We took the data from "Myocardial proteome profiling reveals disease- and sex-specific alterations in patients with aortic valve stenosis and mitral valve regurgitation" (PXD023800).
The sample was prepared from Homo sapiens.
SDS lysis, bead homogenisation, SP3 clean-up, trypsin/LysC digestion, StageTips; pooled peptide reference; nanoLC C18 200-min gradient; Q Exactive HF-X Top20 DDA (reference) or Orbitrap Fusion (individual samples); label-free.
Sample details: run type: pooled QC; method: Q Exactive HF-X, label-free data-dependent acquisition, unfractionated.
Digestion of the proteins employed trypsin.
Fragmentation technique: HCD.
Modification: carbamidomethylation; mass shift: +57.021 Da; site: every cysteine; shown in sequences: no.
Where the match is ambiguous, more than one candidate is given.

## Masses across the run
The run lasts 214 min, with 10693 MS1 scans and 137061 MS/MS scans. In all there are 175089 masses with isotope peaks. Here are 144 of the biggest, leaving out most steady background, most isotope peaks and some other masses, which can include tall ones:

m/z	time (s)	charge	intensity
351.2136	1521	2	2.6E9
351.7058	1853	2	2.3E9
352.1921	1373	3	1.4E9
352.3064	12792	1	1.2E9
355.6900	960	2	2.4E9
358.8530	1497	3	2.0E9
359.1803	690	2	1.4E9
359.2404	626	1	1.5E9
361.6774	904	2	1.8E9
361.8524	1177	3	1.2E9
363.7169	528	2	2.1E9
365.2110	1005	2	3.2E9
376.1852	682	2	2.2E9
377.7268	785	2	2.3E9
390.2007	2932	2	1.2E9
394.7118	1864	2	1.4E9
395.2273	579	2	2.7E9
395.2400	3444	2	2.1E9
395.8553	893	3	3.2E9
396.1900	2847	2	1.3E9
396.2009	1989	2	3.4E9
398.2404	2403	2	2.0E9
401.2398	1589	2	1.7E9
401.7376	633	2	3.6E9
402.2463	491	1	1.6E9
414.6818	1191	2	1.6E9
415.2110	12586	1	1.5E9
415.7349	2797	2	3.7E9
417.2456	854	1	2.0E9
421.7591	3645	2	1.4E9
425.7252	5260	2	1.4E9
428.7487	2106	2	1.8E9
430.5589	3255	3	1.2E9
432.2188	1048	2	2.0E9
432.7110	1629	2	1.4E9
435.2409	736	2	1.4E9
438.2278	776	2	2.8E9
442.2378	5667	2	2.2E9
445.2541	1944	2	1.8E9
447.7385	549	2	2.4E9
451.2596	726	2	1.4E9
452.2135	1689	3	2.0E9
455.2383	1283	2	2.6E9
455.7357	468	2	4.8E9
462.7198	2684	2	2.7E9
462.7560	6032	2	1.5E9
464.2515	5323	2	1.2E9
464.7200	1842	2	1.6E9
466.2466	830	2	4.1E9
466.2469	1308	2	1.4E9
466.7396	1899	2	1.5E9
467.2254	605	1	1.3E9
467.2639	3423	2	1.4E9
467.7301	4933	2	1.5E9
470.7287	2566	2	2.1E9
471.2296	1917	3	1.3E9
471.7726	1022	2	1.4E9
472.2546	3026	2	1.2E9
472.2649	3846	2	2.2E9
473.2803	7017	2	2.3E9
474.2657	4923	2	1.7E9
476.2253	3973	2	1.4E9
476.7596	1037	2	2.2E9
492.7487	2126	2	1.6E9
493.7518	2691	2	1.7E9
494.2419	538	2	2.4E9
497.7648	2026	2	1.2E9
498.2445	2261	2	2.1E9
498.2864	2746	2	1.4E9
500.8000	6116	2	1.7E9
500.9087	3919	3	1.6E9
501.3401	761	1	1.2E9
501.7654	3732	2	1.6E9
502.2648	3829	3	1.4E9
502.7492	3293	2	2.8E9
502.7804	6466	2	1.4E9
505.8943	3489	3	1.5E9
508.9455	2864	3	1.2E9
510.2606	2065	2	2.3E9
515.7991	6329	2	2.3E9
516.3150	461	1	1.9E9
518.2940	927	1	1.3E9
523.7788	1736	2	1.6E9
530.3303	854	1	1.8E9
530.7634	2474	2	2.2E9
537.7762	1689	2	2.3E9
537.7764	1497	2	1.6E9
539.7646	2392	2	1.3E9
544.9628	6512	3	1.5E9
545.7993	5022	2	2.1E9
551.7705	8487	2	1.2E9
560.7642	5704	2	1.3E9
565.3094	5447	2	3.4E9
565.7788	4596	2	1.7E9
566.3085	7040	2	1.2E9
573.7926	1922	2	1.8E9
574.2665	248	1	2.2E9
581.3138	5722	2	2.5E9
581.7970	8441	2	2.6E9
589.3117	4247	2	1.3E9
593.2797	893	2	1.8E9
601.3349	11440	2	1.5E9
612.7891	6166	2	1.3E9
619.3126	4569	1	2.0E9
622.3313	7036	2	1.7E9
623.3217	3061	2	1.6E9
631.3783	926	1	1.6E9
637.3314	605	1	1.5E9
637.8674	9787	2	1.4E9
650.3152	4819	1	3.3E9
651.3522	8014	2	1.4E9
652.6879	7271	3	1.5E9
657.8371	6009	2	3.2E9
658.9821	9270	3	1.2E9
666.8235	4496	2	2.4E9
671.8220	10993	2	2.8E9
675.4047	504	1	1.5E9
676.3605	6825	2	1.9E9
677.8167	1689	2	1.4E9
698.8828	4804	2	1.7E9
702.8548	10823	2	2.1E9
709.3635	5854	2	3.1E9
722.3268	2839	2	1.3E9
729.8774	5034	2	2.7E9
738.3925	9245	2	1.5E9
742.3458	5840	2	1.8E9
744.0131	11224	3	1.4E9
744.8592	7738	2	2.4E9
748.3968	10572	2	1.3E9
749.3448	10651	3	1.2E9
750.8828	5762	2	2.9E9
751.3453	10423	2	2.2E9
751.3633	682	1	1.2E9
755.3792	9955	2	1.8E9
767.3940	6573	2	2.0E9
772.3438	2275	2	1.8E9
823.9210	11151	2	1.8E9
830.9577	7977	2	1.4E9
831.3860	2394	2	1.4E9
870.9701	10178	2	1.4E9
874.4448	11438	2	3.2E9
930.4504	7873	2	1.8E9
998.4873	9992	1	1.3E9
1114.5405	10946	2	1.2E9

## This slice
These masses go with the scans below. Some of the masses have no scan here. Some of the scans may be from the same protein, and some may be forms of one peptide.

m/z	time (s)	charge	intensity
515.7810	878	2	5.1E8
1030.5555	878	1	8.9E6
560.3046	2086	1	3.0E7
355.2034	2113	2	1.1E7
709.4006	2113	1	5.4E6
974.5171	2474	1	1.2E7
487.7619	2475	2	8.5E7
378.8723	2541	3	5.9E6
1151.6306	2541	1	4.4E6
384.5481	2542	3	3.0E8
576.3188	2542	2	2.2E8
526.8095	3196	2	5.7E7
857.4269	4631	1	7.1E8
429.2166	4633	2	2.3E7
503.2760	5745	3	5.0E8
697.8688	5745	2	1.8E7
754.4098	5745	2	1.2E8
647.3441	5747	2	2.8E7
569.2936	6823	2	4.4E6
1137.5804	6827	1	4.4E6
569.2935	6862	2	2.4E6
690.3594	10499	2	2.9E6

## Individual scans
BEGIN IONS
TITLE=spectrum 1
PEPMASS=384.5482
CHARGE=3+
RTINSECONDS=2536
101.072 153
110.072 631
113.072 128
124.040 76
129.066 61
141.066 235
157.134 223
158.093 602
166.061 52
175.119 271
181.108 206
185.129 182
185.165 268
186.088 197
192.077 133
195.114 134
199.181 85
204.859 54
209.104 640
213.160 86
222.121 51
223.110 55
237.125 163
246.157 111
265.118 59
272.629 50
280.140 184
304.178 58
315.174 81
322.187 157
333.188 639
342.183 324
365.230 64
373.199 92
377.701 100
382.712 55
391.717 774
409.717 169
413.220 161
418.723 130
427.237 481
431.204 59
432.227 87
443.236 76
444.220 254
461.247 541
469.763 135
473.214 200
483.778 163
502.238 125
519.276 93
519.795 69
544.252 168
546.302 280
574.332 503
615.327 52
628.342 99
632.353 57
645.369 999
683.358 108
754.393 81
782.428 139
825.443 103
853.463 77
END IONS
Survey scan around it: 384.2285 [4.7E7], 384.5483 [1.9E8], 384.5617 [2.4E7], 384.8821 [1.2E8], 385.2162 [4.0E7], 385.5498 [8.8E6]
Labelled peaks: 101.072 -> imm. Q; 110.072 -> imm. H; 157.134 -> int AL-CO; 158.093 -> a2; 175.119 -> y1; 181.108 -> int AH-CO; 185.129 -> int AL; 186.088 -> b2; 209.104 -> int AH; 222.121 -> y4-H2O++; 246.157 -> y2; 280.140 -> int AHA; 315.174 -> y3-H2O; 322.187 -> int LAH; 333.188 -> y3; 382.712 -> y7-H2O++; 391.717 -> y7++; 418.723 -> y8-NH3++; 427.237 -> y8++; 443.236 -> y4-H2O; 444.220 -> y4-NH3; 461.247 -> y4; 483.778 -> y9++; 574.332 -> y5; 628.342 -> y6-NH3; 645.369 -> y6; 782.428 -> y7; 853.463 -> y8
Possible sequences: {"NALAHALQSAR": "very high"}

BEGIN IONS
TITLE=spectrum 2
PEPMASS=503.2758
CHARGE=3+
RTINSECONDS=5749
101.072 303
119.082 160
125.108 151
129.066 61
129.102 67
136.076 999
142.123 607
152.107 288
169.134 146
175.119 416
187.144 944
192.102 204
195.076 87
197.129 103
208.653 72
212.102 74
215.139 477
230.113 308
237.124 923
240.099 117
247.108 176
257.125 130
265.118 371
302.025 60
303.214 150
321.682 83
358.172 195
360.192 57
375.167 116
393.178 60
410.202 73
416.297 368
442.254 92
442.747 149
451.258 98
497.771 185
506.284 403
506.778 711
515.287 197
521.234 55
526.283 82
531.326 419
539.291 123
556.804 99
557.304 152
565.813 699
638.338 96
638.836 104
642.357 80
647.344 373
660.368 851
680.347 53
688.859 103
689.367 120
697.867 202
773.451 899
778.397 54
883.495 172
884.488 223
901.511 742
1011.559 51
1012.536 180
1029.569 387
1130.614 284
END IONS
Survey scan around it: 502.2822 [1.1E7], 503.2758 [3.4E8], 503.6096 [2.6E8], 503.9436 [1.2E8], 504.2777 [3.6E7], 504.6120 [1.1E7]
Labelled peaks: 101.072 -> imm. Q; 136.076 -> imm. Y; 175.119 -> y1; 187.144 -> a2; 197.129 -> b2-H2O; 208.653 -> y3++; 212.102 -> int TQ-H2O; 215.139 -> b2; 230.113 -> int TQ; 237.124 -> int TY-CO; 247.108 -> int TY-H2O; 257.125 -> int QQ; 265.118 -> int TY; 303.214 -> y2; 321.682 -> y5-H2O++; 358.172 -> int TQQ; 360.192 -> b3-H2O; 375.167 -> int YTQ-H2O; 393.178 -> int YTQ; 416.297 -> y3; 442.254 -> y7-H2O++; 442.747 -> y7-NH3++; 451.258 -> y7++; 506.284 -> y8-H2O++; 506.778 -> y8-NH3++; 515.287 -> y8++; 521.234 -> int YTQQ; 531.326 -> y4; 556.804 -> y9-H2O++; 557.304 -> y9-NH3++; 565.813 -> y9++; 638.338 -> y10-H2O++; 638.836 -> y10-NH3++; 642.357 -> y5-H2O; 647.344 -> y10++; 660.368 -> y5; 688.859 -> y11-H2O++; 689.367 -> y11-H2O++ M+1; 697.867 -> y11++; 773.451 -> y6; 883.495 -> y7-H2O; 884.488 -> y7-NH3; 901.511 -> y7; 1011.559 -> y8-H2O; 1012.536 -> y8-NH3; 1029.569 -> y8; 1130.614 -> y9
Possible sequences: {"LTYTQQLEDLKR": "very high"}

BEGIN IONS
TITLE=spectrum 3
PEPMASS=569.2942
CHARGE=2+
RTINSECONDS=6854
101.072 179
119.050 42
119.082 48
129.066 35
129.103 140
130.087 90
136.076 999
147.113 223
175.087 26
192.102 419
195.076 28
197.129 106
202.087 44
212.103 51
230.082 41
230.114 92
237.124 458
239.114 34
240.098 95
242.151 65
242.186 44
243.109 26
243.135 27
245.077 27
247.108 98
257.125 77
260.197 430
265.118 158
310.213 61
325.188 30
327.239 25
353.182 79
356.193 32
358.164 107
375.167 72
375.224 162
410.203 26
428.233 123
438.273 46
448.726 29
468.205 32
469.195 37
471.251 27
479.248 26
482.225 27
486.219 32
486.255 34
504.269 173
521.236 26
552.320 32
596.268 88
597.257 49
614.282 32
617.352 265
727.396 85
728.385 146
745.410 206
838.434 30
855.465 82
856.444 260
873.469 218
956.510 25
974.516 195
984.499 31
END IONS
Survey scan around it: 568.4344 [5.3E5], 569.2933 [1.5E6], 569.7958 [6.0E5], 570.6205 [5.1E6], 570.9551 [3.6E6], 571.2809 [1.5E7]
Labelled peaks: 101.072 -> imm. Q; 129.103 -> y1-H2O; 130.087 -> y1-NH3; 136.076 -> imm. Y; 147.113 -> y1; 212.103 -> int TQ-H2O; 230.114 -> int TQ; 237.124 -> a2; 242.151 -> int QL; 242.186 -> y2-H2O; 243.135 -> int LE; 245.077 -> int ED; 247.108 -> b2-H2O; 257.125 -> int QQ; 260.197 -> y2; 265.118 -> b2; 358.164 -> int LED; 375.167 -> b3-H2O; 375.224 -> y3; 428.233 -> y7-H2O++; 479.248 -> y8-NH3++; 486.219 -> int QLED; 486.255 -> y4-H2O; 504.269 -> y4; 521.236 -> b4; 617.352 -> y5; 727.396 -> y6-H2O; 728.385 -> y6-NH3; 745.410 -> y6; 855.465 -> y7-H2O; 856.444 -> y7-NH3; 873.469 -> y7; 956.510 -> y8-H2O; 974.516 -> y8
Possible sequences: {"YTQQLEDLK": "very high"}

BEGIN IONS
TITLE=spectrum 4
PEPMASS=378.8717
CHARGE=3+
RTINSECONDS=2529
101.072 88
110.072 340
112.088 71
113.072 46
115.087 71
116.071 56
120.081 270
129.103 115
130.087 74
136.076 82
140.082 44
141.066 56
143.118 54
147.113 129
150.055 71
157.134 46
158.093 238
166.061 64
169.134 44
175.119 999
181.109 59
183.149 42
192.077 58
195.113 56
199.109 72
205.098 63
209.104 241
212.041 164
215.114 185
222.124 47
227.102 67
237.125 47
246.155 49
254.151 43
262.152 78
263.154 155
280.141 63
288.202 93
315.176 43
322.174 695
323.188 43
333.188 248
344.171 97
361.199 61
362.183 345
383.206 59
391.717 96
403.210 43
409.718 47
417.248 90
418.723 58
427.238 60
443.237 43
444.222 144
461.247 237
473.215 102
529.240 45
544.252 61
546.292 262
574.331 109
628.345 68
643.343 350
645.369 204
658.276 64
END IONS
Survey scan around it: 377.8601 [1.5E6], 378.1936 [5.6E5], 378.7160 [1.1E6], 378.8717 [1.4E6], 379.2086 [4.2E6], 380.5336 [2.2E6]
Relative to scan 1, this peptide measures about 17.03 Da lighter. The peaks in common include scan 1's y1, y2, y3, y4, y5, y6, y7++ and y8++.
Labelled peaks: 101.072 -> imm. Q; 110.072 -> imm. H; 112.088 -> imm. R-NH3; 141.066 -> a2; 158.093 -> y1-NH3; 175.119 -> y1; 181.109 -> int AH-CO; 209.104 -> int AH; 222.124 -> y4-H2O++; 246.155 -> y2; 254.151 -> a3; 280.141 -> int AHA; 315.176 -> y3-H2O; 323.188 -> y6++; 333.188 -> y3; 383.206 -> y7-NH3++; 391.717 -> y7++; 418.723 -> y8-NH3++; 427.238 -> y8++; 443.237 -> y4-H2O; 444.222 -> y4-NH3; 461.247 -> y4; 473.215 -> b5-NH3; 544.252 -> b6-NH3; 574.331 -> y5; 628.345 -> y6-NH3; 645.369 -> y6
Possible sequences: {"N[Ammonia-loss]ALAHALQSAR": "moderate"}

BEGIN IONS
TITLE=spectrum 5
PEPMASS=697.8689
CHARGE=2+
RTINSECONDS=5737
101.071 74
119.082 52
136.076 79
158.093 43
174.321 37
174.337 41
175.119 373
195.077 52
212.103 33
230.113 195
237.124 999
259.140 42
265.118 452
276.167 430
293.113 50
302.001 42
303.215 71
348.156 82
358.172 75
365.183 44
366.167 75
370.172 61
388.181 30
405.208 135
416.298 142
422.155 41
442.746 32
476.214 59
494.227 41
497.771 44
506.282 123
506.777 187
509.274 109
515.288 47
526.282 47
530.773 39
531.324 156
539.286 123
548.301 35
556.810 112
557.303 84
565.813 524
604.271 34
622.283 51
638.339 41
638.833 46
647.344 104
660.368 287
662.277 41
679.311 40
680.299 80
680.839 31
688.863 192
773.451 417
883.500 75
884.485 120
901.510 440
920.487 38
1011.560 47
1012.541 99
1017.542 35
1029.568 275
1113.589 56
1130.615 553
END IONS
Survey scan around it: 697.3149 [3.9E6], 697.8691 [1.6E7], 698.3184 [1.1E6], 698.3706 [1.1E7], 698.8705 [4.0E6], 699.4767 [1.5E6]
Against scan 2, the neutral mass is about 113.08 Da lighter. The two peak together, so the shorter may have broken off the longer in the ion source. Shared peaks include that scan's y5, y6, y7, y8, y8++, y9, y9++ and y10++.
Labelled peaks: 101.071 -> imm. Q; 136.076 -> imm. Y; 158.093 -> y1-NH3; 175.119 -> y1; 212.103 -> int TQ-H2O; 230.113 -> int TQ; 237.124 -> a2; 265.118 -> b2; 303.215 -> y2; 348.156 -> b3-H2O; 358.172 -> int TQQ; 366.167 -> b3; 416.298 -> y3; 442.746 -> y7-NH3++; 476.214 -> b4-H2O; 494.227 -> b4; 506.282 -> y8-H2O++; 506.777 -> y8-NH3++; 515.288 -> y8++; 531.324 -> y4; 556.810 -> y9-H2O++; 557.303 -> y9-NH3++; 565.813 -> y9++; 604.271 -> b5-H2O; 622.283 -> b5; 638.339 -> y10-H2O++; 638.833 -> y10-NH3++; 647.344 -> y10++; 660.368 -> y5; 688.863 -> prec-H2O++; 773.451 -> y6; 883.500 -> y7-H2O; 884.485 -> y7-NH3; 901.510 -> y7; 1011.560 -> y8-H2O; 1012.541 -> y8-NH3; 1029.568 -> y8; 1113.589 -> y9-NH3; 1130.615 -> y9
Possible sequences: {"TYTQQLEDLKR": "very high"}

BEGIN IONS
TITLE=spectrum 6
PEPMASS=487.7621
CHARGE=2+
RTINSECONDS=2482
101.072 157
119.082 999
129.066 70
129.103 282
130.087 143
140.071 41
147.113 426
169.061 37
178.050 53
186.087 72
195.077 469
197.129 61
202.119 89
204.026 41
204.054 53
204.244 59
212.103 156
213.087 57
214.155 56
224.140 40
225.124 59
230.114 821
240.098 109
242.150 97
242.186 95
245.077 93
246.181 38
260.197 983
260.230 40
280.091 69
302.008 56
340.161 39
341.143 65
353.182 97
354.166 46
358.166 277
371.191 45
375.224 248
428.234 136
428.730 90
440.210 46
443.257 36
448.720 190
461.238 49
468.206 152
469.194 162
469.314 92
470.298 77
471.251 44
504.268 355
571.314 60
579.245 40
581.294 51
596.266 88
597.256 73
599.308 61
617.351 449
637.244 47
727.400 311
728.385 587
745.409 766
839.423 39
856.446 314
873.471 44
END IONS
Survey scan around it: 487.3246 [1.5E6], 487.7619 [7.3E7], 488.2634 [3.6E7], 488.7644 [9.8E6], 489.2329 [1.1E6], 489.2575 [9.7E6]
Against scan 3, this peptide measures about 163.06 Da lighter. Shared peaks include that scan's y1, y2, y3, y4, y5, y6 and y7.
Labelled peaks: 101.072 -> imm. Q; 129.103 -> y1-H2O; 130.087 -> y1-NH3; 147.113 -> y1; 202.119 -> a2; 212.103 -> b2-H2O; 213.087 -> b2-NH3; 214.155 -> int QL-CO; 230.114 -> b2; 242.150 -> int QL; 242.186 -> y2-H2O; 245.077 -> int ED; 260.197 -> y2; 340.161 -> b3-H2O; 341.143 -> b3-NH3; 353.182 -> int QLE-H2O; 371.191 -> int QLE; 375.224 -> y3; 428.234 -> y7-H2O++; 504.268 -> y4; 617.351 -> y5; 727.400 -> y6-H2O; 728.385 -> y6-NH3; 745.409 -> y6; 856.446 -> y7-NH3; 873.471 -> y7
Possible sequences: {"TQQLEDLK": "very high"}

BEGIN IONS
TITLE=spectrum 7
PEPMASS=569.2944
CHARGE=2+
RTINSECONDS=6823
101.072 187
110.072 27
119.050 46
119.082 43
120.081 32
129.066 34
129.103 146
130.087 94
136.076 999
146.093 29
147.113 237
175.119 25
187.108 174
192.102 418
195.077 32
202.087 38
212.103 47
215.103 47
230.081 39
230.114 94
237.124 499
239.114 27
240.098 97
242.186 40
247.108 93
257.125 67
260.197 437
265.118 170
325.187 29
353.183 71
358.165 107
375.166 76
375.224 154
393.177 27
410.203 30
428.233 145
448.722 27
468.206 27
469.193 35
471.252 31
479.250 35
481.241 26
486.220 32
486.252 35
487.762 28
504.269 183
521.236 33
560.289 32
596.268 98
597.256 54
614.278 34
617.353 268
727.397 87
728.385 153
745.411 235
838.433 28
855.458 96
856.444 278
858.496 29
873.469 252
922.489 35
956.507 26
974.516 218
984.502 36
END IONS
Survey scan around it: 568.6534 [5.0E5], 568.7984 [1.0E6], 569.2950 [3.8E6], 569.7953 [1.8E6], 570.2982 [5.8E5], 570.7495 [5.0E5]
Same precursor as scan 3. Recurring here: scan 3's y1, y2, y3, y4, y5, y6, y7 and y8.
Labelled peaks: 101.072 -> imm. Q; 129.103 -> y1-H2O; 130.087 -> y1-NH3; 136.076 -> imm. Y; 147.113 -> y1; 212.103 -> int TQ-H2O; 230.114 -> int TQ; 237.124 -> a2; 242.186 -> y2-H2O; 247.108 -> b2-H2O; 257.125 -> int QQ; 260.197 -> y2; 265.118 -> b2; 375.166 -> b3-H2O; 375.224 -> y3; 393.177 -> b3; 428.233 -> y7-H2O++; 479.250 -> y8-NH3++; 486.220 -> int QLED; 486.252 -> y4-H2O; 487.762 -> y8++; 504.269 -> y4; 521.236 -> b4; 560.289 -> prec-H2O++; 617.353 -> y5; 727.397 -> y6-H2O; 728.385 -> y6-NH3; 745.411 -> y6; 855.458 -> y7-H2O; 856.444 -> y7-NH3; 873.469 -> y7; 956.507 -> y8-H2O; 974.516 -> y8
Possible sequences: {"YTQQLEDLK": "very high"}

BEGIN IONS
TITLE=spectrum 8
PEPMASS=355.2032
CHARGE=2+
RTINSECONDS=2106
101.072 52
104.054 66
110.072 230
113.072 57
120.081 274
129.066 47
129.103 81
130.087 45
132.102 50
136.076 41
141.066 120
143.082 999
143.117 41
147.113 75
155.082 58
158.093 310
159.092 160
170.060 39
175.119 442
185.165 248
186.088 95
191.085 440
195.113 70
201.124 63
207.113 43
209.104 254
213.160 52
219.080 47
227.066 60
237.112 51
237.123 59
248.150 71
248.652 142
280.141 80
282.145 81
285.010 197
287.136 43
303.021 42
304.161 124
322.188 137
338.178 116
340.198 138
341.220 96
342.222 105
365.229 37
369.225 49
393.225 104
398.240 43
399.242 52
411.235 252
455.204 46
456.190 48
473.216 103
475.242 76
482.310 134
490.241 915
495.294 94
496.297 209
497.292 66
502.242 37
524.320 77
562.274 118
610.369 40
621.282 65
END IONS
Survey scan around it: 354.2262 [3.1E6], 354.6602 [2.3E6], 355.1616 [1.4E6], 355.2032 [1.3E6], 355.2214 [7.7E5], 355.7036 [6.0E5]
Relative to scan 1, the neutral mass is about 442.23 Da lighter. Shared peaks include scan 1's b2. Shifted by that mass: that scan's y5 to 132.102 (y1 here), y7 to 340.198 (y3 here), y8 to 411.235 (y4 here).
Labelled peaks: 110.072 -> imm. H; 132.102 -> y1; 158.093 -> a2; 186.088 -> b2; 280.141 -> int AHA; 282.145 -> b3-NH3; 322.188 -> y3-H2O; 340.198 -> y3; 393.225 -> y4-H2O; 411.235 -> y4; 490.241 -> b5-NH3; 524.320 -> y5
Possible sequences: {"NALAHAL": "high"}

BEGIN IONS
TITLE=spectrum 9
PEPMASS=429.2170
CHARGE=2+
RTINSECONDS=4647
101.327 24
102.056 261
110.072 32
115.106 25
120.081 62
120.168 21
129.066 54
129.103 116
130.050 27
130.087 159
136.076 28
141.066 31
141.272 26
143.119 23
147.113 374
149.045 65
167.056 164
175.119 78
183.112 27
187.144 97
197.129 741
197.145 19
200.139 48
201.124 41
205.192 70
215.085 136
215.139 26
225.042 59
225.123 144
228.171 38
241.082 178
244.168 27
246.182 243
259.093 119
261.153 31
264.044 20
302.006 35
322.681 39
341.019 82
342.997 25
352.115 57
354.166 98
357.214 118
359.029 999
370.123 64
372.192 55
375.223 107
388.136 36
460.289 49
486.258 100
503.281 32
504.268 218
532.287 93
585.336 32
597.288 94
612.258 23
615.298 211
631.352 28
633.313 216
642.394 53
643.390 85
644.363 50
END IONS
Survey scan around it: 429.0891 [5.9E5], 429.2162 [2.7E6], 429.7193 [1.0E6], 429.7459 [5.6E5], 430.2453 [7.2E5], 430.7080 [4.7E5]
Labelled peaks: 102.056 -> imm. E; 129.103 -> y1-H2O; 130.087 -> y1-NH3; 147.113 -> y1; 197.129 -> a2; 225.123 -> b2; 228.171 -> y2-H2O; 241.082 -> int EE-H2O; 246.182 -> y2; 259.093 -> int EE; 354.166 -> b3; 357.214 -> y3-H2O; 370.123 -> int EEE-H2O; 375.223 -> y3; 388.136 -> int EEE; 486.258 -> y4-H2O; 504.268 -> y4; 612.258 -> b5; 615.298 -> y5-H2O; 633.313 -> y5
Possible sequences: {"[Gln->pyro-Glu]-QLEEEVK": "very high"}

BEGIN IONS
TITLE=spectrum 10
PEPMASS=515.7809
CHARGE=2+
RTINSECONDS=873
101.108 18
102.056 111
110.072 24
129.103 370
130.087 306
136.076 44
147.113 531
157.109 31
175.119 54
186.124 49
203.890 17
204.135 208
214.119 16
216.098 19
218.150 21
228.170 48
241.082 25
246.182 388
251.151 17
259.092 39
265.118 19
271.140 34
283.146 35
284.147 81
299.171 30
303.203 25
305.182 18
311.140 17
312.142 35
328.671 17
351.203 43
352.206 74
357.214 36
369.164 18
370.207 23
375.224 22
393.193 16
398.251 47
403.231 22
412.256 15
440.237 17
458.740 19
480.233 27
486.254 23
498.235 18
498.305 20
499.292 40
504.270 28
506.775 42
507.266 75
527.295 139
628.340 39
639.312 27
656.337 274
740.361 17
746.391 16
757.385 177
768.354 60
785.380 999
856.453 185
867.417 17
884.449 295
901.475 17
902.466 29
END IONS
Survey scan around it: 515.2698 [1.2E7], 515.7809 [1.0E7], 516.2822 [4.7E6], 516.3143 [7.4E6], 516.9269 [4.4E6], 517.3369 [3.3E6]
Compared with scan 9, this peptide measures about 173.13 Da heavier. Recurring here: scan 9's y1, y2, y3 and y4. Shifted by that mass: scan 9's b2 to 398.251 (b3 here), b3 to 527.295 (b4 here), b5 to 785.380 (b6 here).
Labelled peaks: 101.108 -> imm. K; 102.056 -> imm. E; 129.103 -> y1-H2O; 130.087 -> y1-NH3; 147.113 -> y1; 228.170 -> y2-H2O; 241.082 -> int EE-H2O; 246.182 -> y2; 259.092 -> int EE; 328.671 -> b5++; 357.214 -> y3-H2O; 375.224 -> y3; 393.193 -> b6++; 398.251 -> b3; 486.254 -> y4-H2O; 504.270 -> y4; 506.775 -> prec-H2O++; 507.266 -> prec-NH3++; 527.295 -> b4; 628.340 -> a5; 639.312 -> b5-NH3; 656.337 -> b5; 746.391 -> y6; 757.385 -> a6; 768.354 -> b6-NH3; 785.380 -> b6; 856.453 -> a7; 867.417 -> b7-NH3; 884.449 -> b7
Possible sequences: {"RQLEEEVK": "very high"}

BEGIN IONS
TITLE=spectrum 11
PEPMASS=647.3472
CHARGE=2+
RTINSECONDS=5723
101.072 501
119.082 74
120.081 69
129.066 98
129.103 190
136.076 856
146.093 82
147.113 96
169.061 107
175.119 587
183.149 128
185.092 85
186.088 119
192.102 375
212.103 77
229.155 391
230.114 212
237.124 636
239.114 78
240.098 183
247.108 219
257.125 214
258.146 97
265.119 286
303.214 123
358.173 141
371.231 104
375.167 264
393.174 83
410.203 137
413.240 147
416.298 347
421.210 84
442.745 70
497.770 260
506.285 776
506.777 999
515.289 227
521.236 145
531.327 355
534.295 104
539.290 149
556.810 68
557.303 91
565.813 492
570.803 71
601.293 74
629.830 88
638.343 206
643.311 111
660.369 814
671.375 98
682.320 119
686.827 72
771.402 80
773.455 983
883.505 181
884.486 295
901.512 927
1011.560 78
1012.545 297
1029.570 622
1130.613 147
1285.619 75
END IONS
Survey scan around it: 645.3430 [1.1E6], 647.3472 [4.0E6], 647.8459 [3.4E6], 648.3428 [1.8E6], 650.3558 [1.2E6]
Relative to scan 5, this peptide measures about 101.04 Da lighter. The two peak together, so the shorter may have broken off the longer in the ion source. Shared peaks include that scan's y4, y5, y6, y7, y8, y8++, y9 and y9++. Moved by the same mass: scan 5's b3 to 265.119 (b2 here), b4 to 393.174 (b3 here), b5 to 521.236 (b4 here).
Labelled peaks: 101.072 -> imm. Q; 136.076 -> imm. Y; 175.119 -> y1; 212.103 -> int TQ-H2O; 230.114 -> int TQ; 237.124 -> a2; 247.108 -> b2-H2O; 257.125 -> int QQ; 265.119 -> b2; 303.214 -> y2; 358.173 -> int TQQ; 375.167 -> b3-H2O; 393.174 -> b3; 416.298 -> y3; 442.745 -> y7-NH3++; 506.285 -> y8-H2O++; 506.777 -> y8-NH3++; 515.289 -> y8++; 521.236 -> b4; 531.327 -> y4; 556.810 -> y9-H2O++; 557.303 -> y9-NH3++; 565.813 -> y9++; 638.343 -> prec-H2O++; 660.369 -> y5; 773.455 -> y6; 883.505 -> y7-H2O; 884.486 -> y7-NH3; 901.512 -> y7; 1011.560 -> y8-H2O; 1012.545 -> y8-NH3; 1029.570 -> y8; 1130.613 -> y9
Possible sequences: {"YTQQLEDLKR": "very high"}

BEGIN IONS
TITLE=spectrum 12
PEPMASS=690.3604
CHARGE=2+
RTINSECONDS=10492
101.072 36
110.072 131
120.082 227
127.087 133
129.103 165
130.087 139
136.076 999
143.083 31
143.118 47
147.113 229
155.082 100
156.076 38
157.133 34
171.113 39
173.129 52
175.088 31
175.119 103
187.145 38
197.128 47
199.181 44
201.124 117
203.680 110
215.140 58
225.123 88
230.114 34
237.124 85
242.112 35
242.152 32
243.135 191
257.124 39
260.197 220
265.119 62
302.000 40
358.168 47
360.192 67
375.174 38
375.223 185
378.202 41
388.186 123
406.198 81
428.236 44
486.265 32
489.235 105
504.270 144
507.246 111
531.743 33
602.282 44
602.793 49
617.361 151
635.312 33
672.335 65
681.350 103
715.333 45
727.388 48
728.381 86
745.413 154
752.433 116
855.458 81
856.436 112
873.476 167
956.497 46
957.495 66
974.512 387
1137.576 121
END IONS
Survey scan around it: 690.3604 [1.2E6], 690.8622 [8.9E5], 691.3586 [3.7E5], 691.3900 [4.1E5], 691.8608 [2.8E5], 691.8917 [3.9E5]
Compared with scan 7, this peptide measures about 242.13 Da heavier. Shared peaks include that scan's y1, y2, y3, y4, y5, y6, y7 and y8. Shifted by that mass: scan 7's b2 to 507.246 (b4 here), b3 to 635.312 (b5 here).
Labelled peaks: 101.072 -> imm. Q; 129.103 -> y1-H2O; 130.087 -> y1-NH3; 136.076 -> imm. Y; 147.113 -> y1; 215.140 -> a2; 225.123 -> b2-H2O; 230.114 -> int TQ; 237.124 -> int TY-CO; 242.152 -> int QL; 243.135 -> b2; 257.124 -> int QQ; 260.197 -> y2; 265.119 -> int TY; 375.223 -> y3; 378.202 -> a3; 388.186 -> b3-H2O; 406.198 -> b3; 428.236 -> y7-H2O++; 486.265 -> y4-H2O; 489.235 -> b4-H2O; 504.270 -> y4; 507.246 -> b4; 617.361 -> y5; 635.312 -> b5; 681.350 -> prec-H2O++; 727.388 -> y6-H2O; 728.381 -> y6-NH3; 745.413 -> y6; 855.458 -> y7-H2O; 856.436 -> y7-NH3; 873.476 -> y7; 956.497 -> y8-H2O; 957.495 -> y8-NH3; 974.512 -> y8; 1137.576 -> y9
Possible sequences: {"[Formyl]-LTYTQQLEDLK": "moderate", "LT[Formyl]YTQQLEDLK": "very low"}
The fragments leave the site open.

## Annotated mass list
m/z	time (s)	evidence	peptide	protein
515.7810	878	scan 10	RQLEEEVK	MYH7
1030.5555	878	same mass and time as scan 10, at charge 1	RQLEEEVK	MYH7
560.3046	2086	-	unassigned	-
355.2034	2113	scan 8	NALAHAL	MYH7 (or a close relative)
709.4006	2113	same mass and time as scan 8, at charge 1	NALAHAL	MYH7 (or a close relative)
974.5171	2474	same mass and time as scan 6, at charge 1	TQQLEDLK	MYH7
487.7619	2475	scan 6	TQQLEDLK	MYH7
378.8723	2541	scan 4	N[Ammonia-loss]ALAHALQSAR (uncertain)	MYH7 (or a close relative), if the peptide is right
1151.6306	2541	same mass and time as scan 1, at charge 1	NALAHALQSAR	MYH7 (or a close relative)
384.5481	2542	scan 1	NALAHALQSAR	MYH7 (or a close relative)
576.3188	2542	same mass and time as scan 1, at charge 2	NALAHALQSAR	MYH7 (or a close relative)
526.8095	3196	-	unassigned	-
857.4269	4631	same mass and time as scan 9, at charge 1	[Gln->pyro-Glu]-QLEEEVK	MYH7 (or a close relative)
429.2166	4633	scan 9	[Gln->pyro-Glu]-QLEEEVK	MYH7 (or a close relative)
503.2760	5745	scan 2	LTYTQQLEDLKR	MYH7
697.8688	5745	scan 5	TYTQQLEDLKR	MYH7
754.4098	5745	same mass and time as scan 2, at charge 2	LTYTQQLEDLKR	MYH7
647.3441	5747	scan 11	YTQQLEDLKR	MYH7
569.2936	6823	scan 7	YTQQLEDLK	MYH7
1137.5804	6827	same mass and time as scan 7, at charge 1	YTQQLEDLK	MYH7
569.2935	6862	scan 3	YTQQLEDLK	MYH7
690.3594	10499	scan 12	[Formyl]-LTYTQQLEDLK (site uncertain)	MYH7

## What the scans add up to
- Scans 1, 2, 3, 5, 6, 7, 8, 9, 10, 11 and 12: 10 peptides of Myosin-7 (MYH7, P12883). These scans cover residues 1306-1324 and 1327-1337 of its 1935 residues. 3 of the peptides could also come from a close relative. Scan 4 may belong here too.